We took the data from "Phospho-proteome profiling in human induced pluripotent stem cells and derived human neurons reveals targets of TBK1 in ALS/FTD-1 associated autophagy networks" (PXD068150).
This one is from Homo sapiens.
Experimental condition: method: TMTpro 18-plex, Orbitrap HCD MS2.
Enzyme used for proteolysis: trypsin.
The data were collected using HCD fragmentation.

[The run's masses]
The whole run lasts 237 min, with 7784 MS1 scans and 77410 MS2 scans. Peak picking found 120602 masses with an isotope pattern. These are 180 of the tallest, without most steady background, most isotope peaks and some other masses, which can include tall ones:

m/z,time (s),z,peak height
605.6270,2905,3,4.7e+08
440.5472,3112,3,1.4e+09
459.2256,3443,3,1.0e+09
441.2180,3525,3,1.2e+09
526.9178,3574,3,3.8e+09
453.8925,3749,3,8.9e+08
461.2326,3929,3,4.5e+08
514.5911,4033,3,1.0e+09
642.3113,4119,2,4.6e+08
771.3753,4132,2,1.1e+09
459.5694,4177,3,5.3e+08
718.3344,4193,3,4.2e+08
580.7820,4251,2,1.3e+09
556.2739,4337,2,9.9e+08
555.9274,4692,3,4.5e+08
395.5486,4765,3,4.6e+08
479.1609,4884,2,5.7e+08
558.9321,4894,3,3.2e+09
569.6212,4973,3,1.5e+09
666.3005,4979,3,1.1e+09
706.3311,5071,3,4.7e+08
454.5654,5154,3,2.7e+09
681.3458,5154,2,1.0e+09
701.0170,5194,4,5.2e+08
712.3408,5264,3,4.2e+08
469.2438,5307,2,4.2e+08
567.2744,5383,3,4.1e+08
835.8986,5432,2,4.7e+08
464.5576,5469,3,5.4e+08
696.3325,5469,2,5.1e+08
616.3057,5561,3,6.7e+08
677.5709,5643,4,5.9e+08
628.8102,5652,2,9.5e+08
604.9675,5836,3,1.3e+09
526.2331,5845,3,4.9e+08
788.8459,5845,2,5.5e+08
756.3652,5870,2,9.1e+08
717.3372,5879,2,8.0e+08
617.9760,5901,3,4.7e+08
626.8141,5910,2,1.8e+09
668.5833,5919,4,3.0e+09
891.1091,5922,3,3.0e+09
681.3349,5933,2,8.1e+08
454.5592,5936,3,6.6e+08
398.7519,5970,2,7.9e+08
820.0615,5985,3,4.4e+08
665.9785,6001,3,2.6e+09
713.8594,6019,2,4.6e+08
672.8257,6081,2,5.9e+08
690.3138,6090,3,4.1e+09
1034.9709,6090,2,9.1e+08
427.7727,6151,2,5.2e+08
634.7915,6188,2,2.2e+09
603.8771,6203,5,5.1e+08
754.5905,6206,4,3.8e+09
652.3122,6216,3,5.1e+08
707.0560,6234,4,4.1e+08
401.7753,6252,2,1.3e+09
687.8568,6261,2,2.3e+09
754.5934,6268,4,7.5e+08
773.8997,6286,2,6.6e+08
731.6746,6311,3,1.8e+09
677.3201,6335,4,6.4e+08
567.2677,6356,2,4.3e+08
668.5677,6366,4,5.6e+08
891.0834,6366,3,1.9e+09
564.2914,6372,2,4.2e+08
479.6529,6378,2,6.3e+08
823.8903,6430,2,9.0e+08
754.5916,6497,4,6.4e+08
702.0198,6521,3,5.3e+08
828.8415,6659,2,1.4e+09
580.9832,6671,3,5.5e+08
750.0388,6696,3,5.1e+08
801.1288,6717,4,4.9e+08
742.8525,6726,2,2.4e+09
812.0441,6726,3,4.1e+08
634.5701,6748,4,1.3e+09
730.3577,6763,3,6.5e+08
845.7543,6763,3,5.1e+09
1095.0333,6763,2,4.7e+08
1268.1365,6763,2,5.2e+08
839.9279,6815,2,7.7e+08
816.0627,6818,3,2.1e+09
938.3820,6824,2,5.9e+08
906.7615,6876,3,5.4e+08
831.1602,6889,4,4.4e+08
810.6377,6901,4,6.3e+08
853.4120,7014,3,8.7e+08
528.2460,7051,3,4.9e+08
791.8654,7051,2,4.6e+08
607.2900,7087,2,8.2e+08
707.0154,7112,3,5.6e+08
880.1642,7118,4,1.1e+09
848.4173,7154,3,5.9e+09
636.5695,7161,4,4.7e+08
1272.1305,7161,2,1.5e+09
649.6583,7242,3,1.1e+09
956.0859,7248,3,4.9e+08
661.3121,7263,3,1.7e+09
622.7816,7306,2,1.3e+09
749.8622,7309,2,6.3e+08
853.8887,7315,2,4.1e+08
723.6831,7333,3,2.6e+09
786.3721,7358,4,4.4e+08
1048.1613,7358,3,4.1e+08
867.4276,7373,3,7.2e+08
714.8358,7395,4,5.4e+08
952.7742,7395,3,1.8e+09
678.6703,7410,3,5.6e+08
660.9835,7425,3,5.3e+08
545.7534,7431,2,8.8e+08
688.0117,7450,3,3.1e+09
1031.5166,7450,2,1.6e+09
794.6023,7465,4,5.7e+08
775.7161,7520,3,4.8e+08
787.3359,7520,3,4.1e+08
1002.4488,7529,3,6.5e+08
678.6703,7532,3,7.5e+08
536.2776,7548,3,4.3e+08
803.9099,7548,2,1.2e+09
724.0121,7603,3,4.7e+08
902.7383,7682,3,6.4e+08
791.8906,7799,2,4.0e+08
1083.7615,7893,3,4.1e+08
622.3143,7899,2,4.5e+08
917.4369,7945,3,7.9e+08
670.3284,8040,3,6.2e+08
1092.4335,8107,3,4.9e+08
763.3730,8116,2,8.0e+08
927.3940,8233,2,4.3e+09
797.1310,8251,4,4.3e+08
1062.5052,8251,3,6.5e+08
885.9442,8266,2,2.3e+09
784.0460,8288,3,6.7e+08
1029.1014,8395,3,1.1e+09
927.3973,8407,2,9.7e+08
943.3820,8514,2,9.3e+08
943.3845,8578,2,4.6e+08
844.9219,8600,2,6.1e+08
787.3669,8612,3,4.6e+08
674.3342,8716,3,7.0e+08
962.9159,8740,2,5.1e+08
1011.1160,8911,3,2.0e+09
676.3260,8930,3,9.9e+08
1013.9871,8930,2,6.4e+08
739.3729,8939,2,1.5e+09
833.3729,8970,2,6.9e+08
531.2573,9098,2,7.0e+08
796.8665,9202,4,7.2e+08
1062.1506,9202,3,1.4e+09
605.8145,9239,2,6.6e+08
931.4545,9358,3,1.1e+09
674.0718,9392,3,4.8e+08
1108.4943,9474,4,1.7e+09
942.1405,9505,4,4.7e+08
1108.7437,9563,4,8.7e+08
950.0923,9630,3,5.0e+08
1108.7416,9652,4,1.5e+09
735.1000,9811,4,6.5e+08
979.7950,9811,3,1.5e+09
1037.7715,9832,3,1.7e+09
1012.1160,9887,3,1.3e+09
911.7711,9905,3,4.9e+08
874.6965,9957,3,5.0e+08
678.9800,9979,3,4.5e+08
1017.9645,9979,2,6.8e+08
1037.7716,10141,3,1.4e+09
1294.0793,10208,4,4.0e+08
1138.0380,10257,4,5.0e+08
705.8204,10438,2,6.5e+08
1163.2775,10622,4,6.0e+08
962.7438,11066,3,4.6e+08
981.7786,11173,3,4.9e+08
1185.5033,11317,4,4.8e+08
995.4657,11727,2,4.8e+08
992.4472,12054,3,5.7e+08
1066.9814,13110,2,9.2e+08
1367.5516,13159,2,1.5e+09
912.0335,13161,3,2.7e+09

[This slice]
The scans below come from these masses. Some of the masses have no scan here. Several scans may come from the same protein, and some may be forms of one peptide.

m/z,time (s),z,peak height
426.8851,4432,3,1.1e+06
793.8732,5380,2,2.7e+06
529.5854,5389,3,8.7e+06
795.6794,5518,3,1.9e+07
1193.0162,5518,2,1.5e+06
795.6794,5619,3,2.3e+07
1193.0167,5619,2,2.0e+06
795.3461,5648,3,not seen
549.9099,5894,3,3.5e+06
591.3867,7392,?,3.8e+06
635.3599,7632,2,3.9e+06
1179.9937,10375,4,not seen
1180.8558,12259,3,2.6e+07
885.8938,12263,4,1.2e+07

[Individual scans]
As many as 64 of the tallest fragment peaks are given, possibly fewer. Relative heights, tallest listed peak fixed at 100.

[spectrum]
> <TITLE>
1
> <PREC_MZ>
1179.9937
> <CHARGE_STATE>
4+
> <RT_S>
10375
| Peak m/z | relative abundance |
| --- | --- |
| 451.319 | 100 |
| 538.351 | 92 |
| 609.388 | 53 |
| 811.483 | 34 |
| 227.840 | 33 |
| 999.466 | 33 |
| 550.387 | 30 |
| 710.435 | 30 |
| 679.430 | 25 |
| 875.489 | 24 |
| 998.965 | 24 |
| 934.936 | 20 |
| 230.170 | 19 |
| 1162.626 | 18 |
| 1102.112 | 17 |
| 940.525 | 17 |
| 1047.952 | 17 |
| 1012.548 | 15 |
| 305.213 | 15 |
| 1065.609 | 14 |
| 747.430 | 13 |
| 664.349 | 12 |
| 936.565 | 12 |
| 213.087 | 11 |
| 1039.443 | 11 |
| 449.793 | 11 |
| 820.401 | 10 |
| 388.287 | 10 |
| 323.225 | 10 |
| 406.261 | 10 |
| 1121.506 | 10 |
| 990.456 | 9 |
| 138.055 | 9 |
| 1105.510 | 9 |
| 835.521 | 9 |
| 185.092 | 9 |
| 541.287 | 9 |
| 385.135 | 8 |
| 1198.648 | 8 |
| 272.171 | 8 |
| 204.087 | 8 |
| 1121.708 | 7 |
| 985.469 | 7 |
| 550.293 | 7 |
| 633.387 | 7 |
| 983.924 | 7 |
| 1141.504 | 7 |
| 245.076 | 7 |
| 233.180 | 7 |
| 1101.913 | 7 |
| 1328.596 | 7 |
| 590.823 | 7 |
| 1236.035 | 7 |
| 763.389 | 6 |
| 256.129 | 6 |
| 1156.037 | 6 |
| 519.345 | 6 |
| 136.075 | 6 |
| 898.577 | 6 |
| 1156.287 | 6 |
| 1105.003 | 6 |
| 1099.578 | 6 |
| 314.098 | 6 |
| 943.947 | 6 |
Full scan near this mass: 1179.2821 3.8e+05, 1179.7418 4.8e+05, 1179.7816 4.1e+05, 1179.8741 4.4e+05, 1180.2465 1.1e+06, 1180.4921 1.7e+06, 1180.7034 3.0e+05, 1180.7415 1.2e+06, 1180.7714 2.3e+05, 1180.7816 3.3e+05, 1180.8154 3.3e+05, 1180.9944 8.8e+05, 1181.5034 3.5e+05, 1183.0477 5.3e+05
Proposed peptide: [TMTpro]-TINNQHSVES[Phospho]QDNDQPDYDS[Phospho]VAS[Phospho]DEDTDLETTASK[TMTpro] (about even, 40%); else [TMTpro]-TINNQHSVES[Phospho]QDNDQPDYDS[Phospho]VASDEDT[Phospho]DLETTASK[TMTpro] (less likely, 20%); else [TMTpro]-TINNQHSVES[Phospho]QDNDQPDYDSVAS[Phospho]DEDT[Phospho]DLETTASK[TMTpro] (less likely, 20%); else [TMTpro]-TINNQHSVES[Phospho]QDNDQPDY[Phospho]DS[Phospho]VASDEDTDLETTASK[TMTpro] (less likely, 10%); else anything else (less likely, 10%)
These differ only in where the modification sits.
Source protein: ARF GTPase-activating protein GIT2 (GIT2, Q14161)
Ions assigned, assuming the first: 136.075 is imm. Y; 185.092 is internal PD-CO; 213.087 is internal PD; 245.076 is internal DE; 305.213 is whole tag; 406.261 is b1; 451.319 is y1; 519.345 is b2; 538.351 is y2; 541.287 is b7-H2O++; 550.293 is b7++; 590.823 is b8-H2O++; 609.388 is y3; 633.387 is b3; 664.349 is b9++; 710.435 is y4; 747.430 is b4; 811.483 is y5; 820.401 is b12-H3PO4++; 875.489 is b5; 934.936 is b14-H3PO4++; 940.525 is y6; 983.924 is b14++; 998.965 is b15-H3PO4++; 999.466 is b15-H3PO4++ M+1; 1012.548 is b6; 1039.443 is b15-NH3++; 1047.952 is b15++; 1099.578 is b7; 1105.003 is b17-H3PO4++; 1105.510 is b17-H3PO4++ M+1; 1198.648 is b8

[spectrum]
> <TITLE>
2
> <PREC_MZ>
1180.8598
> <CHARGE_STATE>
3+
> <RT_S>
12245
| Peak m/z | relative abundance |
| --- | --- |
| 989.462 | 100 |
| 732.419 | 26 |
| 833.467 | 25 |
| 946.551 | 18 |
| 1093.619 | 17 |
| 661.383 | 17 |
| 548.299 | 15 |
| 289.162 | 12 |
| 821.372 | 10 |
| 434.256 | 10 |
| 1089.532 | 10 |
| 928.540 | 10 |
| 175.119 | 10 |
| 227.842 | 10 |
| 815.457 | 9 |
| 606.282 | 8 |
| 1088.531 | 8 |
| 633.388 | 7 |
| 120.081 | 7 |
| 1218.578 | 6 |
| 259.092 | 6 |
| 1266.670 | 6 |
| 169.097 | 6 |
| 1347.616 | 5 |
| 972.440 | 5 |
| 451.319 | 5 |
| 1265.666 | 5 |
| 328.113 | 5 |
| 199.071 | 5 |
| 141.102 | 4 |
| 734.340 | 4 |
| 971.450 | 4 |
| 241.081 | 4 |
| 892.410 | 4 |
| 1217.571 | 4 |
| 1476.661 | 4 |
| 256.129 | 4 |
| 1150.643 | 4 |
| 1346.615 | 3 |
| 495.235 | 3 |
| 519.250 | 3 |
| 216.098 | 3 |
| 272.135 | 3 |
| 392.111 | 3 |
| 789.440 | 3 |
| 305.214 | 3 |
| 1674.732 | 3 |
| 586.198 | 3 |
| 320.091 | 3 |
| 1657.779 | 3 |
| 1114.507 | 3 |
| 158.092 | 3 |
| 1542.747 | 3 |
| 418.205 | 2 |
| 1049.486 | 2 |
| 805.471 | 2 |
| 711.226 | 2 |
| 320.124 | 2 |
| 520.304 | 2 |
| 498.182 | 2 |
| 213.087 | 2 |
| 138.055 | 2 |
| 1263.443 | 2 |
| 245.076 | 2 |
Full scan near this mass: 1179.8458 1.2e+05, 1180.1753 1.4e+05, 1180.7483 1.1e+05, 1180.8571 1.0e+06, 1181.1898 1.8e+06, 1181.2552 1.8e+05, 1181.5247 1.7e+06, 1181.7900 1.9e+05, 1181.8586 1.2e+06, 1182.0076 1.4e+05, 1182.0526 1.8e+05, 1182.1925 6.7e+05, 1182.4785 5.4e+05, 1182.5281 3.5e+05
Proposed peptide: [TMTpro]-ENLATLFGDM[Oxidation]EDLT[Phospho]DEEEVPASQSTENR (almost certain, 99%)
Source protein: Protein MCM10 homolog (MCM10, Q7L590)
Ions assigned: 120.081 is imm. F; 141.102 is internal PA-CO; 158.092 is y1-NH3; 169.097 is internal PA; 175.119 is y1; 216.098 is internal SQ; 241.081 is internal EE-H2O; 245.076 is internal ED; 256.129 is internal PAS; 259.092 is internal EE; 272.135 is y2-NH3; 289.162 is y2; 305.214 is whole tag; 320.091 is internal GDM[Oxidation]; 320.124 is internal FGD; 392.111 is internal DM[Oxidation]E; 418.205 is y3; 434.256 is b1; 495.235 is y9++; 519.250 is y4; 520.304 is a2; 548.299 is b2; 606.282 is y5; 633.388 is a3; 661.383 is b3; 732.419 is b4; 734.340 is y6; 805.471 is a5; 815.457 is b5-H2O; 821.372 is y7; 833.467 is b5; 892.410 is y8; 928.540 is b6-H2O; 946.551 is b6; 971.450 is y9-H2O; 972.440 is y9-NH3; 989.462 is y9; 1088.531 is y10; 1089.532 is y10 M+1; 1093.619 is b7; 1150.643 is b8; 1217.571 is y11; 1265.666 is b9; 1266.670 is b9 M+1; 1346.615 is y12; 1347.616 is y12 M+1

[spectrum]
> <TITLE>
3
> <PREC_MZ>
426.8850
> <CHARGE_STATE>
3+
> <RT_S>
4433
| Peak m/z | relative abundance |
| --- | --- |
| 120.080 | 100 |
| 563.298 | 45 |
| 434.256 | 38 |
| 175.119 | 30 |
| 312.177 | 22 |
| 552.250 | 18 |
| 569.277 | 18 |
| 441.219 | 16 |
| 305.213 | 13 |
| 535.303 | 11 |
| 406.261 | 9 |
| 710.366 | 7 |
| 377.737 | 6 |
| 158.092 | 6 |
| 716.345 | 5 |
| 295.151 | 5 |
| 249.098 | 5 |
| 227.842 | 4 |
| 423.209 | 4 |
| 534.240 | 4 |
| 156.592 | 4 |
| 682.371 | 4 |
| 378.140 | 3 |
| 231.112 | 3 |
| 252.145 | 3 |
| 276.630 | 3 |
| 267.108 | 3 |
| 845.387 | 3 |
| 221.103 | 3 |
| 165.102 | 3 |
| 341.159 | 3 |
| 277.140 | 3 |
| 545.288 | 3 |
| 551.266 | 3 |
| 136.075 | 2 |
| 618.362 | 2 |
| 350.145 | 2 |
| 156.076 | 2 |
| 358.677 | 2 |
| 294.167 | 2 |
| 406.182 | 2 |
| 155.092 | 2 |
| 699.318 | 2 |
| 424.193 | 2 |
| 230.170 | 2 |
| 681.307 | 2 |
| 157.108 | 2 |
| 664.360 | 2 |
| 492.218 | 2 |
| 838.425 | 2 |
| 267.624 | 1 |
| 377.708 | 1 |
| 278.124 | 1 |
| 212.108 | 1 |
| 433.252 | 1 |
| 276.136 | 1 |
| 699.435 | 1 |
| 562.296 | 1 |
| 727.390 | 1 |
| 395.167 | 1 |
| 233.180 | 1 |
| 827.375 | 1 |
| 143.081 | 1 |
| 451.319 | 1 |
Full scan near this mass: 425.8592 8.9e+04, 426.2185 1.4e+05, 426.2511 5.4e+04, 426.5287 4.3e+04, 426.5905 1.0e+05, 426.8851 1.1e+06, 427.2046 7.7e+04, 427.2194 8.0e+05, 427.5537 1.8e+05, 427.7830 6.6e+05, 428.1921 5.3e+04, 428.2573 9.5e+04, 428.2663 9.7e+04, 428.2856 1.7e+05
Proposed peptide: [TMTpro]-EEFQEHR (almost certain, 99%)
Source protein: tRNA (adenine(58)-N(1))-methyltransferase catalytic subunit TRMT61A (TRMT61A, Q96FX7)
Ions assigned: 120.080 is imm. F; 156.592 is y2++; 157.108 is y1-H2O; 158.092 is y1-NH3; 175.119 is y1; 212.108 is y3-H2O++; 249.098 is internal EH-H2O; 267.108 is internal EH; 276.136 is y4-H2O++; 276.630 is y4-NH3++; 294.167 is y2-H2O; 295.151 is y2-NH3; 305.213 is whole tag; 312.177 is y2; 358.677 is y5++; 395.167 is internal QEH; 406.261 is a1; 423.209 is y3-H2O; 424.193 is y3-NH3; 434.256 is b1; 441.219 is y3; 535.303 is a2; 545.288 is b2-H2O; 551.266 is y4-H2O; 552.250 is y4-NH3; 563.298 is b2; 569.277 is y4; 682.371 is a3; 699.318 is y5-NH3; 710.366 is b3; 716.345 is y5; 827.375 is y6-H2O; 838.425 is b4; 845.387 is y6

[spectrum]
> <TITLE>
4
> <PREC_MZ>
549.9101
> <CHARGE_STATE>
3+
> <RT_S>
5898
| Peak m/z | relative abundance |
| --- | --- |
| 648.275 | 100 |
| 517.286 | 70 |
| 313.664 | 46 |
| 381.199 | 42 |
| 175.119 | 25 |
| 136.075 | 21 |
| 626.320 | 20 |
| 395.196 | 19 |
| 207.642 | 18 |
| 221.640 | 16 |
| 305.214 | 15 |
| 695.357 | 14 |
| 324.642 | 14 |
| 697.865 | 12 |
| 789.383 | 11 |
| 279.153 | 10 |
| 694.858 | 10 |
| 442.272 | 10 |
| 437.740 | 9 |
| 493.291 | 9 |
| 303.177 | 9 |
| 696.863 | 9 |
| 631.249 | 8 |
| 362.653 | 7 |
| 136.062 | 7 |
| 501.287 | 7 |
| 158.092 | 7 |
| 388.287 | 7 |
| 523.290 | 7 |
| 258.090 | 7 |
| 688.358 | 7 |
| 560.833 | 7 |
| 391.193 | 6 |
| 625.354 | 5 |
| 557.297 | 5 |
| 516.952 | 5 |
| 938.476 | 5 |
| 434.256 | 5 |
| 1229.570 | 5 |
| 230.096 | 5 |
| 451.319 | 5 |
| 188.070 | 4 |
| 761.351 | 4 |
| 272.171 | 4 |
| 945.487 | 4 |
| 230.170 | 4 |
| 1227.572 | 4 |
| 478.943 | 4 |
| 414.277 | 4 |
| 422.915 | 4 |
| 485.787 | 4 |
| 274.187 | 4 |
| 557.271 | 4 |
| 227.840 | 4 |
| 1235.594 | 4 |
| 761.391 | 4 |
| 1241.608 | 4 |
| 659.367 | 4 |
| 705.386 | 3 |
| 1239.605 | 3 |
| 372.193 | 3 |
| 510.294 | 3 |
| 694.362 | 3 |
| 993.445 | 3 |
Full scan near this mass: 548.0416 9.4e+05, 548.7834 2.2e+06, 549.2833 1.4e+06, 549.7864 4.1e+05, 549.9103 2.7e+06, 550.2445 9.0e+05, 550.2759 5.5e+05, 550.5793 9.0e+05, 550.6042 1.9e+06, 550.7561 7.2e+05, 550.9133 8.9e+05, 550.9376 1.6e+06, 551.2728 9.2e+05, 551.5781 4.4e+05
Proposed peptide: [TMTpro]-HDS[Phospho]YIPC[Carbamidomethyl]SER (almost certain, 99%)
Source protein: ARF GTPase-activating protein GIT2 (GIT2, Q14161)
Ions assigned: 136.075 is imm. Y; 158.092 is y1-NH3; 175.119 is y1; 221.640 is b1++; 230.096 is internal PC[Carbamidomethyl]-CO; 258.090 is internal PC[Carbamidomethyl]; 279.153 is b2++; 305.214 is whole tag; 313.664 is b3-H3PO4++; 324.642 is y5++; 362.653 is b3++; 391.193 is y3; 395.196 is b4-H3PO4++; 414.277 is a1; 442.272 is b1; 557.297 is b2; 626.320 is b3-H3PO4; 631.249 is y5-NH3; 648.275 is y5; 789.383 is b4-H3PO4; 993.445 is y8-H3PO4

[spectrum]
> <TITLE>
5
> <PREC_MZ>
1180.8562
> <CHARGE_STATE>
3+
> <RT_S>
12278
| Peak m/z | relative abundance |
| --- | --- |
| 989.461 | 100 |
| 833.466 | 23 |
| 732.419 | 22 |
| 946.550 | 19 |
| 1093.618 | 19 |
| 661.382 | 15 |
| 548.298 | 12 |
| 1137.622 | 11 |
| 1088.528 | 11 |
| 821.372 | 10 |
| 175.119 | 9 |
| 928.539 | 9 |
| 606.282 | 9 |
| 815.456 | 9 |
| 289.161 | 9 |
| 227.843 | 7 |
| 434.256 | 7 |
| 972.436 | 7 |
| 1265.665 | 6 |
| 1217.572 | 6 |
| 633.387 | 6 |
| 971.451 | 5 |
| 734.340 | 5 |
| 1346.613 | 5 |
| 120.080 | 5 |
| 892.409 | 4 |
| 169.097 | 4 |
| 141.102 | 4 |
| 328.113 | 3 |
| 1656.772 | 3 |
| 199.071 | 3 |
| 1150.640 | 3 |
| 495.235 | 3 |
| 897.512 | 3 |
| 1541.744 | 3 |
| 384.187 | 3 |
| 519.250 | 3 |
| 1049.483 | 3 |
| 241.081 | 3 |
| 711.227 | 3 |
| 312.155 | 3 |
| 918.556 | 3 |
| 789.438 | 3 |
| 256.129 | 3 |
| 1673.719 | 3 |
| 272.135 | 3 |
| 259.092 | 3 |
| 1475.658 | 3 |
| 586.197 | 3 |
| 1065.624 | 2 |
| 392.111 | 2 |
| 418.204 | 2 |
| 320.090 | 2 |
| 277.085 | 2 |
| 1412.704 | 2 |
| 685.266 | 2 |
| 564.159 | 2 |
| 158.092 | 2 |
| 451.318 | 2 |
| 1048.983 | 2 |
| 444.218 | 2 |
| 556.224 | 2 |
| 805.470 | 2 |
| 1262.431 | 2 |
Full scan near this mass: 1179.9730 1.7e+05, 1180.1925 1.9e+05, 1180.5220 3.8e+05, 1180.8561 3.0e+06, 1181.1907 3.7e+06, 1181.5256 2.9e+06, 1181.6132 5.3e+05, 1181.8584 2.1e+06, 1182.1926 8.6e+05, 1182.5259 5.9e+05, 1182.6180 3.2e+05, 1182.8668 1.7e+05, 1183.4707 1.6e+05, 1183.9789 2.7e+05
The same precursor as scan 2. The peaks in common include scan 2's y6, y7, y8, y9, y9++, y10, y11 and y12.
Proposed peptide: [TMTpro]-ENLATLFGDM[Oxidation]EDLT[Phospho]DEEEVPASQSTENR (almost certain, 99%)
Source protein: Protein MCM10 homolog (MCM10, Q7L590)
Ions assigned: 120.080 is imm. F; 141.102 is internal PA-CO; 158.092 is y1-NH3; 169.097 is internal PA; 175.119 is y1; 241.081 is internal EE-H2O; 256.129 is internal PAS; 259.092 is internal EE; 272.135 is y2-NH3; 277.085 is internal M[Oxidation]E; 289.161 is y2; 320.090 is internal GDM[Oxidation]; 384.187 is internal PASQ; 392.111 is internal DM[Oxidation]E; 418.204 is y3; 434.256 is b1; 495.235 is y9++; 519.250 is y4; 548.298 is b2; 606.282 is y5; 633.387 is a3; 661.382 is b3; 732.419 is b4; 734.340 is y6; 805.470 is a5; 815.456 is b5-H2O; 821.372 is y7; 833.466 is b5; 892.409 is y8; 918.556 is a6; 928.539 is b6-H2O; 946.550 is b6; 971.451 is y9-H2O; 972.436 is y9-NH3; 989.461 is y9; 1065.624 is a7; 1088.528 is y10; 1093.618 is b7; 1150.640 is b8; 1217.572 is y11; 1265.665 is b9; 1346.613 is y12; 1412.704 is b10; 1475.658 is y13; 1541.744 is b11; 1656.772 is b12; 1673.719 is y15-H3PO4

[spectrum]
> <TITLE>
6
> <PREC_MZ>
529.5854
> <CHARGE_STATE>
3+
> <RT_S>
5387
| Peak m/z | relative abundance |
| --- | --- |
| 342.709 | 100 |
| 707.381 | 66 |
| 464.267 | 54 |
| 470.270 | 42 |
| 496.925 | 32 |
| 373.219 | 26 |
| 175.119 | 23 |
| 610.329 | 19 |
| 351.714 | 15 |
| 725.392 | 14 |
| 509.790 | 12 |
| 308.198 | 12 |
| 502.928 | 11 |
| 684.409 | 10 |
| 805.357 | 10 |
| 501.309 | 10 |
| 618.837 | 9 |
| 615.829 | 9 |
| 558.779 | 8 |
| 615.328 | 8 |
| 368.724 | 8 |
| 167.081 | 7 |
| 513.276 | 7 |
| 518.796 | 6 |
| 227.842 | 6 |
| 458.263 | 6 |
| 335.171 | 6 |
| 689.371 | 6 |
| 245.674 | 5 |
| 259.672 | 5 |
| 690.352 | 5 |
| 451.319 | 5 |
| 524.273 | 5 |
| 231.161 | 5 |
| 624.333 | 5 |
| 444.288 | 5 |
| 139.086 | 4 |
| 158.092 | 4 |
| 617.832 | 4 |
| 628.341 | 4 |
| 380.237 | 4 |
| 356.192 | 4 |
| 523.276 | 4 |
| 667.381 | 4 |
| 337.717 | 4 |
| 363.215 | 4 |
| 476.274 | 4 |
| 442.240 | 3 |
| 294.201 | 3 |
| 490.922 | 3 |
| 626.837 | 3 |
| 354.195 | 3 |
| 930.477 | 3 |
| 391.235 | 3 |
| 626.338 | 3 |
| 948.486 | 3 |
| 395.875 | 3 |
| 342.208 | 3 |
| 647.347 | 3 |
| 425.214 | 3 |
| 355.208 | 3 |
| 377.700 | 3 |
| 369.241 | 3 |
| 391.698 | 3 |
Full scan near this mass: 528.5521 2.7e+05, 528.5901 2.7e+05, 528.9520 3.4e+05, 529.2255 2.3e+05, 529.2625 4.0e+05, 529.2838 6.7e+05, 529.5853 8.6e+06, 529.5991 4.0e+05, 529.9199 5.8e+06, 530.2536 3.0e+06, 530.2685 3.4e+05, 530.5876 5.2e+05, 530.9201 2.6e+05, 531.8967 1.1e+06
Proposed peptide: [TMTpro]-RGPS[Phospho]PPAS[Phospho]PTR (almost certain, 99%)
Source protein: Serine/threonine-protein kinase N3 (PKN3, Q6P5Z2)
Ions assigned: 158.092 is y1-NH3; 175.119 is y1; 231.161 is b1++; 259.672 is b2++; 308.198 is b3++; 342.709 is b4-H3PO4++; 354.195 is y7-H3PO4++; 355.208 is y3-H2O; 356.192 is y3-NH3; 373.219 is y3; 391.235 is b5-H3PO4++; 391.698 is b4++; 442.240 is y4-H3PO4; 496.925 is p-H3PO4+++; 501.309 is b2-NH3; 513.276 is y5-H3PO4; 524.273 is b7++; 558.779 is b8-H3PO4++; 610.329 is y6-H3PO4; 684.409 is b4-H3PO4; 707.381 is y7-H3PO4; 805.357 is y7

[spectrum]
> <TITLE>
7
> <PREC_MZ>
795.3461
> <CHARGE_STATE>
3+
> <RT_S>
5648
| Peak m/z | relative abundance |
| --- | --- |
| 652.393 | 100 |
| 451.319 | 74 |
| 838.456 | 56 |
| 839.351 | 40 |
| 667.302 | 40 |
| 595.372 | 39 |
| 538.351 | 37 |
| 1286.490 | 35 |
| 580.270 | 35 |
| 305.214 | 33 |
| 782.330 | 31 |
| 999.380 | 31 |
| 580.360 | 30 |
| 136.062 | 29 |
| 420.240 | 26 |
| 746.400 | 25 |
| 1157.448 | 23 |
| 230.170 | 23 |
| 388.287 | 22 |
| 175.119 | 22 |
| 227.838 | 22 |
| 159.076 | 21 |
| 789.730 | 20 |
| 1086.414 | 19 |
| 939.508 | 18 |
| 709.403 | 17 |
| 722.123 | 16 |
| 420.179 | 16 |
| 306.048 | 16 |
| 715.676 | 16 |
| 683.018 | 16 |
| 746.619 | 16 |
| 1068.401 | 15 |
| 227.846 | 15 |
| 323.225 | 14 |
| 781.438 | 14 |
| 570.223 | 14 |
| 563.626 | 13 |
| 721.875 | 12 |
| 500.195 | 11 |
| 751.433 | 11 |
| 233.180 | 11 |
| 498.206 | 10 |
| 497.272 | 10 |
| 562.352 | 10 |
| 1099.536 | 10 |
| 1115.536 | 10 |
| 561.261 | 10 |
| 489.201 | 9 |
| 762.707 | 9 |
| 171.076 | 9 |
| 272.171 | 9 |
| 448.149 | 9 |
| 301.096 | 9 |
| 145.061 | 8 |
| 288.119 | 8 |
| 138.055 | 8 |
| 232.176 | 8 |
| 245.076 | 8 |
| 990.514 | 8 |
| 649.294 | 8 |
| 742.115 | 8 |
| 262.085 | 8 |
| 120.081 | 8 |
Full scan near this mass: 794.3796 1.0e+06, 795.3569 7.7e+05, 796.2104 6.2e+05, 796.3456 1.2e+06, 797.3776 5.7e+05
Proposed peptide: [TMTpro]-DC[Carbamidomethyl]SNGC[Carbamidomethyl]SAEC[Carbamidomethyl]TGEGGSK[TMTpro] (highly likely, 90%)
Source protein: Branched-chain-amino-acid aminotransferase, cytosolic (BCAT1, P54687)
Ions assigned: 288.119 is internal SAE; 305.214 is whole tag; 420.240 is b1; 448.149 is internal C[Carbamidomethyl]SAE; 451.319 is y1; 538.351 is y2; 580.270 is b2; 595.372 is y3; 649.294 is b3-H2O; 652.393 is y4; 667.302 is b3; 781.438 is y5; 838.456 is y6; 939.508 is y7; 1068.401 is b7-NH3; 1099.536 is y8

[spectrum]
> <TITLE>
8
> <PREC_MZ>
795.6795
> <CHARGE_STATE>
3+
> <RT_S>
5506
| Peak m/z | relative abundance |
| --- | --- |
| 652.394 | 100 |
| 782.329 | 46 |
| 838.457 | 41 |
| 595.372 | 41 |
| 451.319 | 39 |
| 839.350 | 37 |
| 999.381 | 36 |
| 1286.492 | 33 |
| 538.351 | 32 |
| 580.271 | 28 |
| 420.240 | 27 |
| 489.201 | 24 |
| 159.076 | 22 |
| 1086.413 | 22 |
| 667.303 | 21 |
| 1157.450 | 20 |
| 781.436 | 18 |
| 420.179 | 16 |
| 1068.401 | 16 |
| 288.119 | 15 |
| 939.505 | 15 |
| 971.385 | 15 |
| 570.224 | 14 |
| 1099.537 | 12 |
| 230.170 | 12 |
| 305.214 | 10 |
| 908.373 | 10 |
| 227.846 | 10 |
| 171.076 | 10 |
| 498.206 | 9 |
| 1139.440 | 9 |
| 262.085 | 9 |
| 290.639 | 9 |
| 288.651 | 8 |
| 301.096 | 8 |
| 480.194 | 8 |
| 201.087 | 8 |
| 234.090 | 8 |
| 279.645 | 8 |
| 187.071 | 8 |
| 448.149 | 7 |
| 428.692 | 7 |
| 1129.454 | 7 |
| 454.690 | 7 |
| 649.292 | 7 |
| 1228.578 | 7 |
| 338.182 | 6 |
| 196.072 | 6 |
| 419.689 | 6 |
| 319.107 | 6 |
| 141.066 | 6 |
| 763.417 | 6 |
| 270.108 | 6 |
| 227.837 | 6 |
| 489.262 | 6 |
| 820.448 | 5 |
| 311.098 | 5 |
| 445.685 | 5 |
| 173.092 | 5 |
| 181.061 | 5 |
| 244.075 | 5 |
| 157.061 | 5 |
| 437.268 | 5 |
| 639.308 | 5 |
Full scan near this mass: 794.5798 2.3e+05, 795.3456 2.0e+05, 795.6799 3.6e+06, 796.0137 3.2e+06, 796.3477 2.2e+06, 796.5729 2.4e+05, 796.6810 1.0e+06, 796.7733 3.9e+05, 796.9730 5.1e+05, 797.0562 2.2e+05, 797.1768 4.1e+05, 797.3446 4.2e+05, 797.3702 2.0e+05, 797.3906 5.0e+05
Against scan 7, the neutral mass is about 1.00 Da heavier. Shared peaks include that scan's y1, y2, y3, y4, y5, y6, y7 and y8.
Proposed peptide: [TMTpro]-DC[Carbamidomethyl]SN[Deamidated]GC[Carbamidomethyl]SAEC[Carbamidomethyl]TGEGGSK[TMTpro] (almost certain, 99%)
Source protein: Branched-chain-amino-acid aminotransferase, cytosolic (BCAT1, P54687)
Ions assigned: 141.066 is internal SA-H2O; 159.076 is internal SA; 173.092 is internal AE-CO; 187.071 is internal GE; 201.087 is internal AE; 234.090 is internal C[Carbamidomethyl]T-CO; 244.075 is internal C[Carbamidomethyl]T-H2O; 262.085 is internal C[Carbamidomethyl]T; 270.108 is internal SAE-H2O; 288.119 is internal SAE; 301.096 is internal C[Carbamidomethyl]SA-H2O; 305.214 is whole tag; 319.107 is internal C[Carbamidomethyl]SA; 420.240 is b1; 448.149 is internal C[Carbamidomethyl]SAE; 451.319 is y1; 538.351 is y2; 580.271 is b2; 595.372 is y3; 639.308 is a3; 649.292 is b3-H2O; 652.394 is y4; 667.303 is b3; 781.436 is y5; 782.329 is b4; 820.448 is y6-H2O; 838.457 is y6; 839.350 is b5; 939.505 is y7; 971.385 is a6; 999.381 is b6; 1068.401 is b7-H2O; 1086.413 is b7; 1099.537 is y8; 1129.454 is a8; 1139.440 is b8-H2O; 1157.450 is b8; 1228.578 is y9; 1286.492 is b9

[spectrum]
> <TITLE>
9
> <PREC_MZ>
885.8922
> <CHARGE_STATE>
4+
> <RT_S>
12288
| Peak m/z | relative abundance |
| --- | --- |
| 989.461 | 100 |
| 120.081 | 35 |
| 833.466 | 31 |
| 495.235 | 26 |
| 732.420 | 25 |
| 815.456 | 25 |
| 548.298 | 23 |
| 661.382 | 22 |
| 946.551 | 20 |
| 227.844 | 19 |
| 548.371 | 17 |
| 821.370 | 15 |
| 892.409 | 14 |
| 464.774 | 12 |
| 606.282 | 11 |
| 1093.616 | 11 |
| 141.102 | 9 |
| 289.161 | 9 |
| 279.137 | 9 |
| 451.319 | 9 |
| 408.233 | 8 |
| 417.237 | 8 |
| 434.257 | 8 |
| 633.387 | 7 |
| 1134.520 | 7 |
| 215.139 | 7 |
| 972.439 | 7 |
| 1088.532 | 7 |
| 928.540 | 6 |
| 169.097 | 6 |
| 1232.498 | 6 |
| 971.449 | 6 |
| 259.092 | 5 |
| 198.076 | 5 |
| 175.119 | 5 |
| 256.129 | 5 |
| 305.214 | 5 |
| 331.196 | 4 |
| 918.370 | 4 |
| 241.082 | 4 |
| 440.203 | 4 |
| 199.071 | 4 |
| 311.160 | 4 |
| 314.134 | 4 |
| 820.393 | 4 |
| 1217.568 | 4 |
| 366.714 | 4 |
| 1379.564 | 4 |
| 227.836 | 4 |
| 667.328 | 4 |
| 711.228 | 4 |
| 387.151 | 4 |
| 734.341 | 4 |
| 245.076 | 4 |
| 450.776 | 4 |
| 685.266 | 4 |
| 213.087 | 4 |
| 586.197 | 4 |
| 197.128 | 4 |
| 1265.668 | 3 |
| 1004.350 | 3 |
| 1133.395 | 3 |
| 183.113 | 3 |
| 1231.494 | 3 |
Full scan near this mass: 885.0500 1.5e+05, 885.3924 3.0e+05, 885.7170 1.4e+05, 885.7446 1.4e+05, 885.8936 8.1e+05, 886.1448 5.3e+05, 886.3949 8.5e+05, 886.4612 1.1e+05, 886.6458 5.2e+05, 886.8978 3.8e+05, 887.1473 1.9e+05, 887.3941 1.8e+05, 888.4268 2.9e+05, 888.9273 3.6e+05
Same neutral mass as scan 5, at another charge and at about the same time. Recurring here: that scan's y5, y6, y7, y8, y9, y9++, y10 and y11.
Proposed peptide: [TMTpro]-ENLATLFGDM[Oxidation]EDLT[Phospho]DEEEVPASQSTENR (almost certain, 99%)
Source protein: Protein MCM10 homolog (MCM10, Q7L590)
Ions assigned: 120.081 is imm. F; 141.102 is internal PA-CO; 169.097 is internal PA; 175.119 is y1; 197.128 is internal VP; 215.139 is internal TL; 241.082 is internal EE-H2O; 245.076 is internal ED; 256.129 is internal PAS; 259.092 is internal EE; 289.161 is y2; 305.214 is whole tag; 434.257 is b1; 495.235 is y9++; 548.298 is b2; 606.282 is y5; 633.387 is a3; 661.382 is b3; 732.420 is b4; 734.341 is y6; 815.456 is b5-H2O; 821.370 is y7; 833.466 is b5; 892.409 is y8; 928.540 is b6-H2O; 946.551 is b6; 971.449 is y9-H2O; 972.439 is y9-NH3; 989.461 is y9; 1088.532 is y10; 1093.616 is b7; 1217.568 is y11; 1265.668 is b9

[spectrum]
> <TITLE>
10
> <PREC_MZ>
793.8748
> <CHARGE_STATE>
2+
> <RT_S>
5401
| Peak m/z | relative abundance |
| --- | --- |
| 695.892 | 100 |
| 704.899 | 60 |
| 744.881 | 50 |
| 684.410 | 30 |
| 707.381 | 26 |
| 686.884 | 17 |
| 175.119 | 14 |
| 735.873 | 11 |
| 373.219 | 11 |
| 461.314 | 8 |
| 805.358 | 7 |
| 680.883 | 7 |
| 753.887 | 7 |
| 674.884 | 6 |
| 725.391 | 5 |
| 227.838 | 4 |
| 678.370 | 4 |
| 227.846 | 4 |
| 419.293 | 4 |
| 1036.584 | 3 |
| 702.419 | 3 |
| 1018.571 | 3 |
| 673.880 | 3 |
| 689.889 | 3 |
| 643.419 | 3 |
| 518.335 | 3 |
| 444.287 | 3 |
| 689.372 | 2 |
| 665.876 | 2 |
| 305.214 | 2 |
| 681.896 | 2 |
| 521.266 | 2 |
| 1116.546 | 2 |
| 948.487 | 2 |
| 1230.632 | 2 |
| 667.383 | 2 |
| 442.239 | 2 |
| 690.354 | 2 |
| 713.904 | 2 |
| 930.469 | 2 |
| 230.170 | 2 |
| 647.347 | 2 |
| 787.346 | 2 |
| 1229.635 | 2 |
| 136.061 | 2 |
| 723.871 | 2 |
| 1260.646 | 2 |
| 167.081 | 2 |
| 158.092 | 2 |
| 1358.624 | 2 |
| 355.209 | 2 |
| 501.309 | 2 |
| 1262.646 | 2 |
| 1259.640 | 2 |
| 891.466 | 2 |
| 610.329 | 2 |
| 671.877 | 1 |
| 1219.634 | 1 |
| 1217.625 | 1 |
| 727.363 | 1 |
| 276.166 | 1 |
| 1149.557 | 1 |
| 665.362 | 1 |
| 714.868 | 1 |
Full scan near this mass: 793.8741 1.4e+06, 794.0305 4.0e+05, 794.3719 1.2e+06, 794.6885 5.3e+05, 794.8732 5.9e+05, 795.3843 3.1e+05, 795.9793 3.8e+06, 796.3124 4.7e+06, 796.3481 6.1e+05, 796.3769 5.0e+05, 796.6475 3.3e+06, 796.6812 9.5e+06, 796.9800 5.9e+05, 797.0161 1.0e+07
Same neutral mass as scan 6, in a different charge state and at about the same time. The peaks in common include scan 6's y1, y3 and y7.
Proposed peptide: [TMTpro]-RGPS[Phospho]PPAS[Phospho]PTR (almost certain, 98%)
Source protein: Serine/threonine-protein kinase N3 (PKN3, Q6P5Z2)
Ions assigned: 158.092 is y1-NH3; 175.119 is y1; 276.166 is y2; 305.214 is whole tag; 355.209 is y3-H2O; 373.219 is y3; 442.239 is y4-H3PO4; 461.314 is b1; 501.309 is b2-NH3; 518.335 is b2; 610.329 is y6-H3PO4; 684.410 is b4-H3PO4; 707.381 is y7-H3PO4; 744.881 is p-H3PO4++; 787.346 is y7-H2O; 805.358 is y7; 1116.546 is b8-H3PO4

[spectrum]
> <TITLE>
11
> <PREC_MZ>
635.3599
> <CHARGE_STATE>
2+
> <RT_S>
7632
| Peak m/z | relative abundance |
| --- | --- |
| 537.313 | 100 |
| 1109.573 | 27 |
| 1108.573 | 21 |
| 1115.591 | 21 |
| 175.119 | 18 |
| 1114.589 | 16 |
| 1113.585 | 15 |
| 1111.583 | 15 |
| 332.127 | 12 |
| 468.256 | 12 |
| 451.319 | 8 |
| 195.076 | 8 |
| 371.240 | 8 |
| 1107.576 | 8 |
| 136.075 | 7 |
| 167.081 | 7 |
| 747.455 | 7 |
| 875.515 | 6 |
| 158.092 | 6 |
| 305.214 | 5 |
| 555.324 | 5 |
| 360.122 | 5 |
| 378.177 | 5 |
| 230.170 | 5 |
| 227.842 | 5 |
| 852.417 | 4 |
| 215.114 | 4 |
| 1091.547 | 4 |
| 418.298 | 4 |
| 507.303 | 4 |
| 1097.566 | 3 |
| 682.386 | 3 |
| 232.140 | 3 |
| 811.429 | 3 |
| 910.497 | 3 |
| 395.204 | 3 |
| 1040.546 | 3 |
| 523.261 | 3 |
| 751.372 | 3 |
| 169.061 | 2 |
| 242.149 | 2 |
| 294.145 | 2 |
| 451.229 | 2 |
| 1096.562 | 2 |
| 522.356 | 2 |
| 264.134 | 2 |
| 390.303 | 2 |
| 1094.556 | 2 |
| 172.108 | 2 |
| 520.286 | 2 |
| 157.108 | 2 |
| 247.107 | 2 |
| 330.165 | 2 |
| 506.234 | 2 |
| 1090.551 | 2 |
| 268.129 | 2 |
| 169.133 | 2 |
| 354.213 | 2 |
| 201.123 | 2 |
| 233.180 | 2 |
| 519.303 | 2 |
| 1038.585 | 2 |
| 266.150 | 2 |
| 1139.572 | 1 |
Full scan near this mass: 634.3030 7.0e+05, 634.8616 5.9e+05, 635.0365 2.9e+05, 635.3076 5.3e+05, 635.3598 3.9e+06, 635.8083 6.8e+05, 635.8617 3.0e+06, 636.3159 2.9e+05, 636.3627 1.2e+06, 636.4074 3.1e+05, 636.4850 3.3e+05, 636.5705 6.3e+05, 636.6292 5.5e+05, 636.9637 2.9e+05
Proposed peptide: [TMTpro]-LTDIQYGR (almost certain, 99%)
Source protein: Branched-chain-amino-acid aminotransferase, cytosolic (BCAT1, P54687)
Ions assigned: 136.075 is imm. Y; 157.108 is y1-H2O; 158.092 is y1-NH3; 175.119 is y1; 215.114 is y2-NH3; 232.140 is y2; 305.214 is whole tag; 378.177 is y3-NH3; 390.303 is a1; 395.204 is y3; 418.298 is b1; 506.234 is y4-NH3; 523.261 is y4; 747.455 is b4; 751.372 is y6; 852.417 is y7; 875.515 is b5; 1038.585 is b6

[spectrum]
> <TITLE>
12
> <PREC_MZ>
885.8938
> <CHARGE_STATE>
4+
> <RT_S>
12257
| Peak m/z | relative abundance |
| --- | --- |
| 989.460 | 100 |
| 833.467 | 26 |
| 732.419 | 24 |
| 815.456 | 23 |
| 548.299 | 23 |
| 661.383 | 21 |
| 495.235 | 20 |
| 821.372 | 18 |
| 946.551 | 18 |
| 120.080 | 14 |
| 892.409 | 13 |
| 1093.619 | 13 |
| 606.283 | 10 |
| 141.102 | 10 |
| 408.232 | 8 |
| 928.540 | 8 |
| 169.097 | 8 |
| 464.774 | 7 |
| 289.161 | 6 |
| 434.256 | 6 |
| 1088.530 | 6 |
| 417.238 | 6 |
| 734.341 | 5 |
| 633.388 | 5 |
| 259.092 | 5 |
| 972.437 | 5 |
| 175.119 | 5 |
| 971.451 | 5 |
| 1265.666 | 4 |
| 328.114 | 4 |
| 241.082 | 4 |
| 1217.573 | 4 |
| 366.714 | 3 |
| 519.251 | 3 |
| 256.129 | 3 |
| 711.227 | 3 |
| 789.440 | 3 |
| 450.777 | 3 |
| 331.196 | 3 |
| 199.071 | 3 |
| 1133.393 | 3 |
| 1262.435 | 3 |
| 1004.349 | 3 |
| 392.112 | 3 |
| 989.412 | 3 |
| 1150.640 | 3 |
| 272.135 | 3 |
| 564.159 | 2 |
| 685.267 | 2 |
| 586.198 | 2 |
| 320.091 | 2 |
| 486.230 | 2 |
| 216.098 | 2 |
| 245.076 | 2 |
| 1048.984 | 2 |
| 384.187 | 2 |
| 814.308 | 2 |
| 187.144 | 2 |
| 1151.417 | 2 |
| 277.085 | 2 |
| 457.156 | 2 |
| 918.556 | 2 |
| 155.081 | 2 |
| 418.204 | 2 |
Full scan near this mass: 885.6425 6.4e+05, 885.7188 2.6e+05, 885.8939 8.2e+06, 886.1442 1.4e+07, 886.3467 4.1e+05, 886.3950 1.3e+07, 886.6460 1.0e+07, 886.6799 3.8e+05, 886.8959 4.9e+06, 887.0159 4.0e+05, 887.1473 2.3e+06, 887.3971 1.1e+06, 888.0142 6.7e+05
The same neutral mass as scan 5, in a different charge state and at about the same time. Shared peaks include scan 5's y5, y6, y7, y8, y9, y9++, y10 and y11.
Proposed peptide: [TMTpro]-ENLATLFGDM[Oxidation]EDLT[Phospho]DEEEVPASQSTENR (almost certain, 99%)
Source protein: Protein MCM10 homolog (MCM10, Q7L590)
Ions assigned: 120.080 is imm. F; 141.102 is internal PA-CO; 169.097 is internal PA; 175.119 is y1; 216.098 is internal SQ; 241.082 is internal EE-H2O; 245.076 is internal ED; 256.129 is internal PAS; 259.092 is internal EE; 272.135 is y2-NH3; 277.085 is internal M[Oxidation]E; 289.161 is y2; 320.091 is internal GDM[Oxidation]; 384.187 is internal PASQ; 392.112 is internal DM[Oxidation]E; 418.204 is y3; 434.256 is b1; 486.230 is y9-H2O++; 495.235 is y9++; 519.251 is y4; 548.299 is b2; 606.283 is y5; 633.388 is a3; 661.383 is b3; 732.419 is b4; 734.341 is y6; 815.456 is b5-H2O; 821.372 is y7; 833.467 is b5; 892.409 is y8; 918.556 is a6; 928.540 is b6-H2O; 946.551 is b6; 971.451 is y9-H2O; 972.437 is y9-NH3; 989.460 is y9; 1088.530 is y10; 1093.619 is b7; 1150.640 is b8; 1217.573 is y11; 1265.666 is b9

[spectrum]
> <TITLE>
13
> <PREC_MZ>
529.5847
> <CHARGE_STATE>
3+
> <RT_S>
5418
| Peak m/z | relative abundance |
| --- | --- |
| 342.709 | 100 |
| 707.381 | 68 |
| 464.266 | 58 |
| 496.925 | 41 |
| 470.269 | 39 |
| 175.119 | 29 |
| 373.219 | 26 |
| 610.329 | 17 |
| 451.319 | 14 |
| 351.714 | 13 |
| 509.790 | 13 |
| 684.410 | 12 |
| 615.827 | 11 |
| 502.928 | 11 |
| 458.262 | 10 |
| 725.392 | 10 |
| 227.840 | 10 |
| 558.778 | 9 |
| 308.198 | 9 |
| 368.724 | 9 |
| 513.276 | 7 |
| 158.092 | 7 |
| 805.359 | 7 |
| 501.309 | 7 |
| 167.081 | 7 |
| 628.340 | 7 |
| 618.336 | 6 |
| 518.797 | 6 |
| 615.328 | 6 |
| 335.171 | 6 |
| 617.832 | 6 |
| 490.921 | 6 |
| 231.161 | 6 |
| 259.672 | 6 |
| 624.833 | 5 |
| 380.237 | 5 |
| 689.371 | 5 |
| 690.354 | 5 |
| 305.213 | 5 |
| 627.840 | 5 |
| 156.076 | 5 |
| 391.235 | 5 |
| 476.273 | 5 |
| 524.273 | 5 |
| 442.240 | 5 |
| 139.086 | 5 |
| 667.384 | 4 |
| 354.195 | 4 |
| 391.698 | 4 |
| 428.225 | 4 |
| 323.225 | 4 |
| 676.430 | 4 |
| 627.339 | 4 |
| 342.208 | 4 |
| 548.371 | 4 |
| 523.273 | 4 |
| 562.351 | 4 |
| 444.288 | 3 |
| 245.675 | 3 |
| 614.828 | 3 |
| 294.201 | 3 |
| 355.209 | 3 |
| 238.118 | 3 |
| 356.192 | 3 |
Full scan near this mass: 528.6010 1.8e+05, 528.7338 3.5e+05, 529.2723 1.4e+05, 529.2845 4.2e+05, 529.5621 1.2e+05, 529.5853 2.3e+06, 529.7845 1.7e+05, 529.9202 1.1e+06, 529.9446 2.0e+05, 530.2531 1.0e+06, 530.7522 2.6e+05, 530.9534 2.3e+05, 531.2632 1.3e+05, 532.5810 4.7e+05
Same precursor as scan 6. Shared peaks include that scan's b1++, b2++, b3++, b4++, b7++, y1, y3 and y7.
Proposed peptide: [TMTpro]-RGPS[Phospho]PPAS[Phospho]PTR (almost certain, 99%)
Source protein: Serine/threonine-protein kinase N3 (PKN3, Q6P5Z2)
Ions assigned: 158.092 is y1-NH3; 175.119 is y1; 231.161 is b1++; 259.672 is b2++; 305.213 is whole tag; 308.198 is b3++; 342.709 is b4-H3PO4++; 354.195 is y7-H3PO4++; 355.209 is y3-H2O; 356.192 is y3-NH3; 373.219 is y3; 391.235 is b5-H3PO4++; 391.698 is b4++; 442.240 is y4-H3PO4; 496.925 is p-H3PO4+++; 501.309 is b2-NH3; 513.276 is y5-H3PO4; 524.273 is b7++; 558.778 is b8-H3PO4++; 610.329 is y6-H3PO4; 684.410 is b4-H3PO4; 707.381 is y7-H3PO4; 805.359 is y7

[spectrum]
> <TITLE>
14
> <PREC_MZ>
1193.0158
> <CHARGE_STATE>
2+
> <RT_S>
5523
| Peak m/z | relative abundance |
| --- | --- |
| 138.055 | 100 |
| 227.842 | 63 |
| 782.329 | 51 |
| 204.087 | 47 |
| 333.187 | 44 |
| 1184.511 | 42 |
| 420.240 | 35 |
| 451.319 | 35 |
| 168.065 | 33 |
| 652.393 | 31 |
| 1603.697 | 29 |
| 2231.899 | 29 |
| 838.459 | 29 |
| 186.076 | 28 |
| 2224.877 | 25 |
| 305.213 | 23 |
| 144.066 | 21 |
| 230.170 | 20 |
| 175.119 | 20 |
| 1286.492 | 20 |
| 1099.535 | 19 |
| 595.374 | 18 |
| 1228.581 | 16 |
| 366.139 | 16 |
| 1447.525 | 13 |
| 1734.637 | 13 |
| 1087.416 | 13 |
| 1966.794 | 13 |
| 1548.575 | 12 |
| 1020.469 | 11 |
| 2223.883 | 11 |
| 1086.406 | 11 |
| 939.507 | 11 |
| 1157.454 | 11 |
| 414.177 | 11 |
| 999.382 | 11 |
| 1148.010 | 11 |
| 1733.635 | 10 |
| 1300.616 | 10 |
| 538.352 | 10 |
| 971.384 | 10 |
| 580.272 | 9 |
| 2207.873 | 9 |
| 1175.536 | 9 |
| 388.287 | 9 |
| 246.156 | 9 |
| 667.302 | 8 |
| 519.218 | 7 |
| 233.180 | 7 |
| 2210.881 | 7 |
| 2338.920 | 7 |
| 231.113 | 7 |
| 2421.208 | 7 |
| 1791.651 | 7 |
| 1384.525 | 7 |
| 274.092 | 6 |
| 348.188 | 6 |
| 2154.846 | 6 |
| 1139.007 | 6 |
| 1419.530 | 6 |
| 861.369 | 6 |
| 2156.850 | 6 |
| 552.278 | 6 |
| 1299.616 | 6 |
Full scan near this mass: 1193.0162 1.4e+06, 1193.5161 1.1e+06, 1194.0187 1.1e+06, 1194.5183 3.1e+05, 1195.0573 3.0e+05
The same neutral mass as scan 8, in a different charge state and at about the same time. Shared peaks include that scan's y1, y2, y3, y4, y6, y7, y8 and y9.
Proposed peptide: [TMTpro]-DC[Carbamidomethyl]SN[Deamidated]GC[Carbamidomethyl]SAEC[Carbamidomethyl]TGEGGSK[TMTpro] (almost certain, 99%)
Source protein: Branched-chain-amino-acid aminotransferase, cytosolic (BCAT1, P54687)
Ions assigned: 305.213 is whole tag; 420.240 is b1; 451.319 is y1; 538.352 is y2; 552.278 is a2; 580.272 is b2; 595.374 is y3; 652.393 is y4; 667.302 is b3; 782.329 is b4; 838.459 is y6; 939.507 is y7; 971.384 is a6; 999.382 is b6; 1086.406 is b7; 1087.416 is b7 M+1; 1099.535 is y8; 1157.454 is b8; 1184.511 is p-NH3++; 1228.581 is y9; 1286.492 is b9; 1299.616 is y10; 1603.697 is y13; 1733.635 is b13; 1734.637 is b13 M+1

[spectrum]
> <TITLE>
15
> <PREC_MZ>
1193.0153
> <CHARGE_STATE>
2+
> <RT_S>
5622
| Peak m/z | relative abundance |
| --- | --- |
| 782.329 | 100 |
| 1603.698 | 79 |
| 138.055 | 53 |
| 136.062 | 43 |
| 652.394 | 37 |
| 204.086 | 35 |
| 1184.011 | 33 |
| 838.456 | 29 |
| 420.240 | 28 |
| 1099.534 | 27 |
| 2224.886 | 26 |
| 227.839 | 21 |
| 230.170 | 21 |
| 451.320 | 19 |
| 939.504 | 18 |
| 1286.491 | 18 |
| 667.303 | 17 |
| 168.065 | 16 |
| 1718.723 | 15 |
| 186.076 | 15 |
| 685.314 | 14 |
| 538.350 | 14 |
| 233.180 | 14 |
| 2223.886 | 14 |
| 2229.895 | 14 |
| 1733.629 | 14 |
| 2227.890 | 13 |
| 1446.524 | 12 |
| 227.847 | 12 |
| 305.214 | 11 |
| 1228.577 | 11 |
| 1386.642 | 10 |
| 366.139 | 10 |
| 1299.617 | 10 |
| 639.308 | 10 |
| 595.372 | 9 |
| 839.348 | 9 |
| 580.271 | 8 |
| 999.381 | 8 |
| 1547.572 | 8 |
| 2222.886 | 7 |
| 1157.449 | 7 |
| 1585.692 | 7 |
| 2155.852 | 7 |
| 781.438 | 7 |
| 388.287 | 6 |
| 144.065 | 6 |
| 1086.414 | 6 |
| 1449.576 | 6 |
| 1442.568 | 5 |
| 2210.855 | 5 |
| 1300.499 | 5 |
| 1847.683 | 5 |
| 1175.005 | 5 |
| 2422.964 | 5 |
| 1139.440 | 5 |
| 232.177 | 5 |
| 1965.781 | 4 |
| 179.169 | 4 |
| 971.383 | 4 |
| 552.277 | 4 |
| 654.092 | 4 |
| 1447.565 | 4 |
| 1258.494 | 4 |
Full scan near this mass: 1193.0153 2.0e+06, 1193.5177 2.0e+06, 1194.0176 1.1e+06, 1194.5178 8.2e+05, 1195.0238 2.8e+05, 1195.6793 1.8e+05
Same neutral mass as scan 8, at another charge, but 2 min later. Recurring here: scan 8's y2, y3, y4, y5, y6, y7, y8 and y9.
Proposed peptide: [TMTpro]-DC[Carbamidomethyl]SN[Deamidated]GC[Carbamidomethyl]SAEC[Carbamidomethyl]TGEGGSK[TMTpro] (almost certain, 99%)
Source protein: Branched-chain-amino-acid aminotransferase, cytosolic (BCAT1, P54687)
Ions assigned: 305.214 is whole tag; 420.240 is b1; 451.320 is y1; 538.350 is y2; 552.277 is a2; 580.271 is b2; 595.372 is y3; 639.308 is a3; 652.394 is y4; 667.303 is b3; 685.314 is y11-NH3++; 781.438 is y5; 782.329 is b4; 838.456 is y6; 839.348 is b5; 939.504 is y7; 971.383 is a6; 999.381 is b6; 1086.414 is b7; 1099.534 is y8; 1139.440 is b8-H2O; 1157.449 is b8; 1184.011 is p-H2O++; 1228.577 is y9; 1258.494 is a9; 1286.491 is b9; 1299.617 is y10; 1386.642 is y11; 1446.524 is b10; 1547.572 is b11; 1585.692 is y13-H2O; 1603.698 is y13; 1718.723 is y14; 1733.629 is b13; 1847.683 is b15; 1965.781 is y16

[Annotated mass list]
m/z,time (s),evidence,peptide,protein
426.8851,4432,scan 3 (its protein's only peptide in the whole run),[TMTpro]-EEFQEHR,TRMT61A (rests on one peptide)
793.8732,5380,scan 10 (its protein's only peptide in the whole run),[TMTpro]-RGPS[Phospho]PPAS[Phospho]PTR,PKN3 (rests on one peptide)
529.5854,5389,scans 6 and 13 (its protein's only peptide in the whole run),[TMTpro]-RGPS[Phospho]PPAS[Phospho]PTR,PKN3 (rests on one peptide)
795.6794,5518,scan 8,[TMTpro]-DC[Carbamidomethyl]SN[Deamidated]GC[Carbamidomethyl]SAEC[Carbamidomethyl]TGEGGSK[TMTpro],BCAT1
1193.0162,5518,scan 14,[TMTpro]-DC[Carbamidomethyl]SN[Deamidated]GC[Carbamidomethyl]SAEC[Carbamidomethyl]TGEGGSK[TMTpro],BCAT1
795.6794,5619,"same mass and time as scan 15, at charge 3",[TMTpro]-DC[Carbamidomethyl]SN[Deamidated]GC[Carbamidomethyl]SAEC[Carbamidomethyl]TGEGGSK[TMTpro],BCAT1
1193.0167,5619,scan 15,[TMTpro]-DC[Carbamidomethyl]SN[Deamidated]GC[Carbamidomethyl]SAEC[Carbamidomethyl]TGEGGSK[TMTpro],BCAT1
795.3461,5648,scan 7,[TMTpro]-DC[Carbamidomethyl]SNGC[Carbamidomethyl]SAEC[Carbamidomethyl]TGEGGSK[TMTpro],BCAT1
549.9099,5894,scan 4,[TMTpro]-HDS[Phospho]YIPC[Carbamidomethyl]SER,GIT2
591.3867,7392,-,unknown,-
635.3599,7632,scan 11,[TMTpro]-LTDIQYGR,BCAT1
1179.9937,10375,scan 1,[TMTpro]-TINNQHSVES[Phospho]QDNDQPDYDS[Phospho]VAS[Phospho]DEDTDLETTASK[TMTpro] (site uncertain),GIT2
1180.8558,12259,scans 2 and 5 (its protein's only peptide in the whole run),[TMTpro]-ENLATLFGDM[Oxidation]EDLT[Phospho]DEEEVPASQSTENR,MCM10 (rests on one peptide)
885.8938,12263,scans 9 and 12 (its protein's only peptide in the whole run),[TMTpro]-ENLATLFGDM[Oxidation]EDLT[Phospho]DEEEVPASQSTENR,MCM10 (rests on one peptide)

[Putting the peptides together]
- Scans 1 and 4: 2 peptides of ARF GTPase-activating protein GIT2 (GIT2, Q14161). These scans cover residues 375-409 and 666-675 of its 759 residues.
- Scans 7, 8, 11, 14 and 15: 2 peptides of Branched-chain-amino-acid aminotransferase, cytosolic (BCAT1, P54687). These scans cover residues 3-19 and 369-376 of its 386 residues.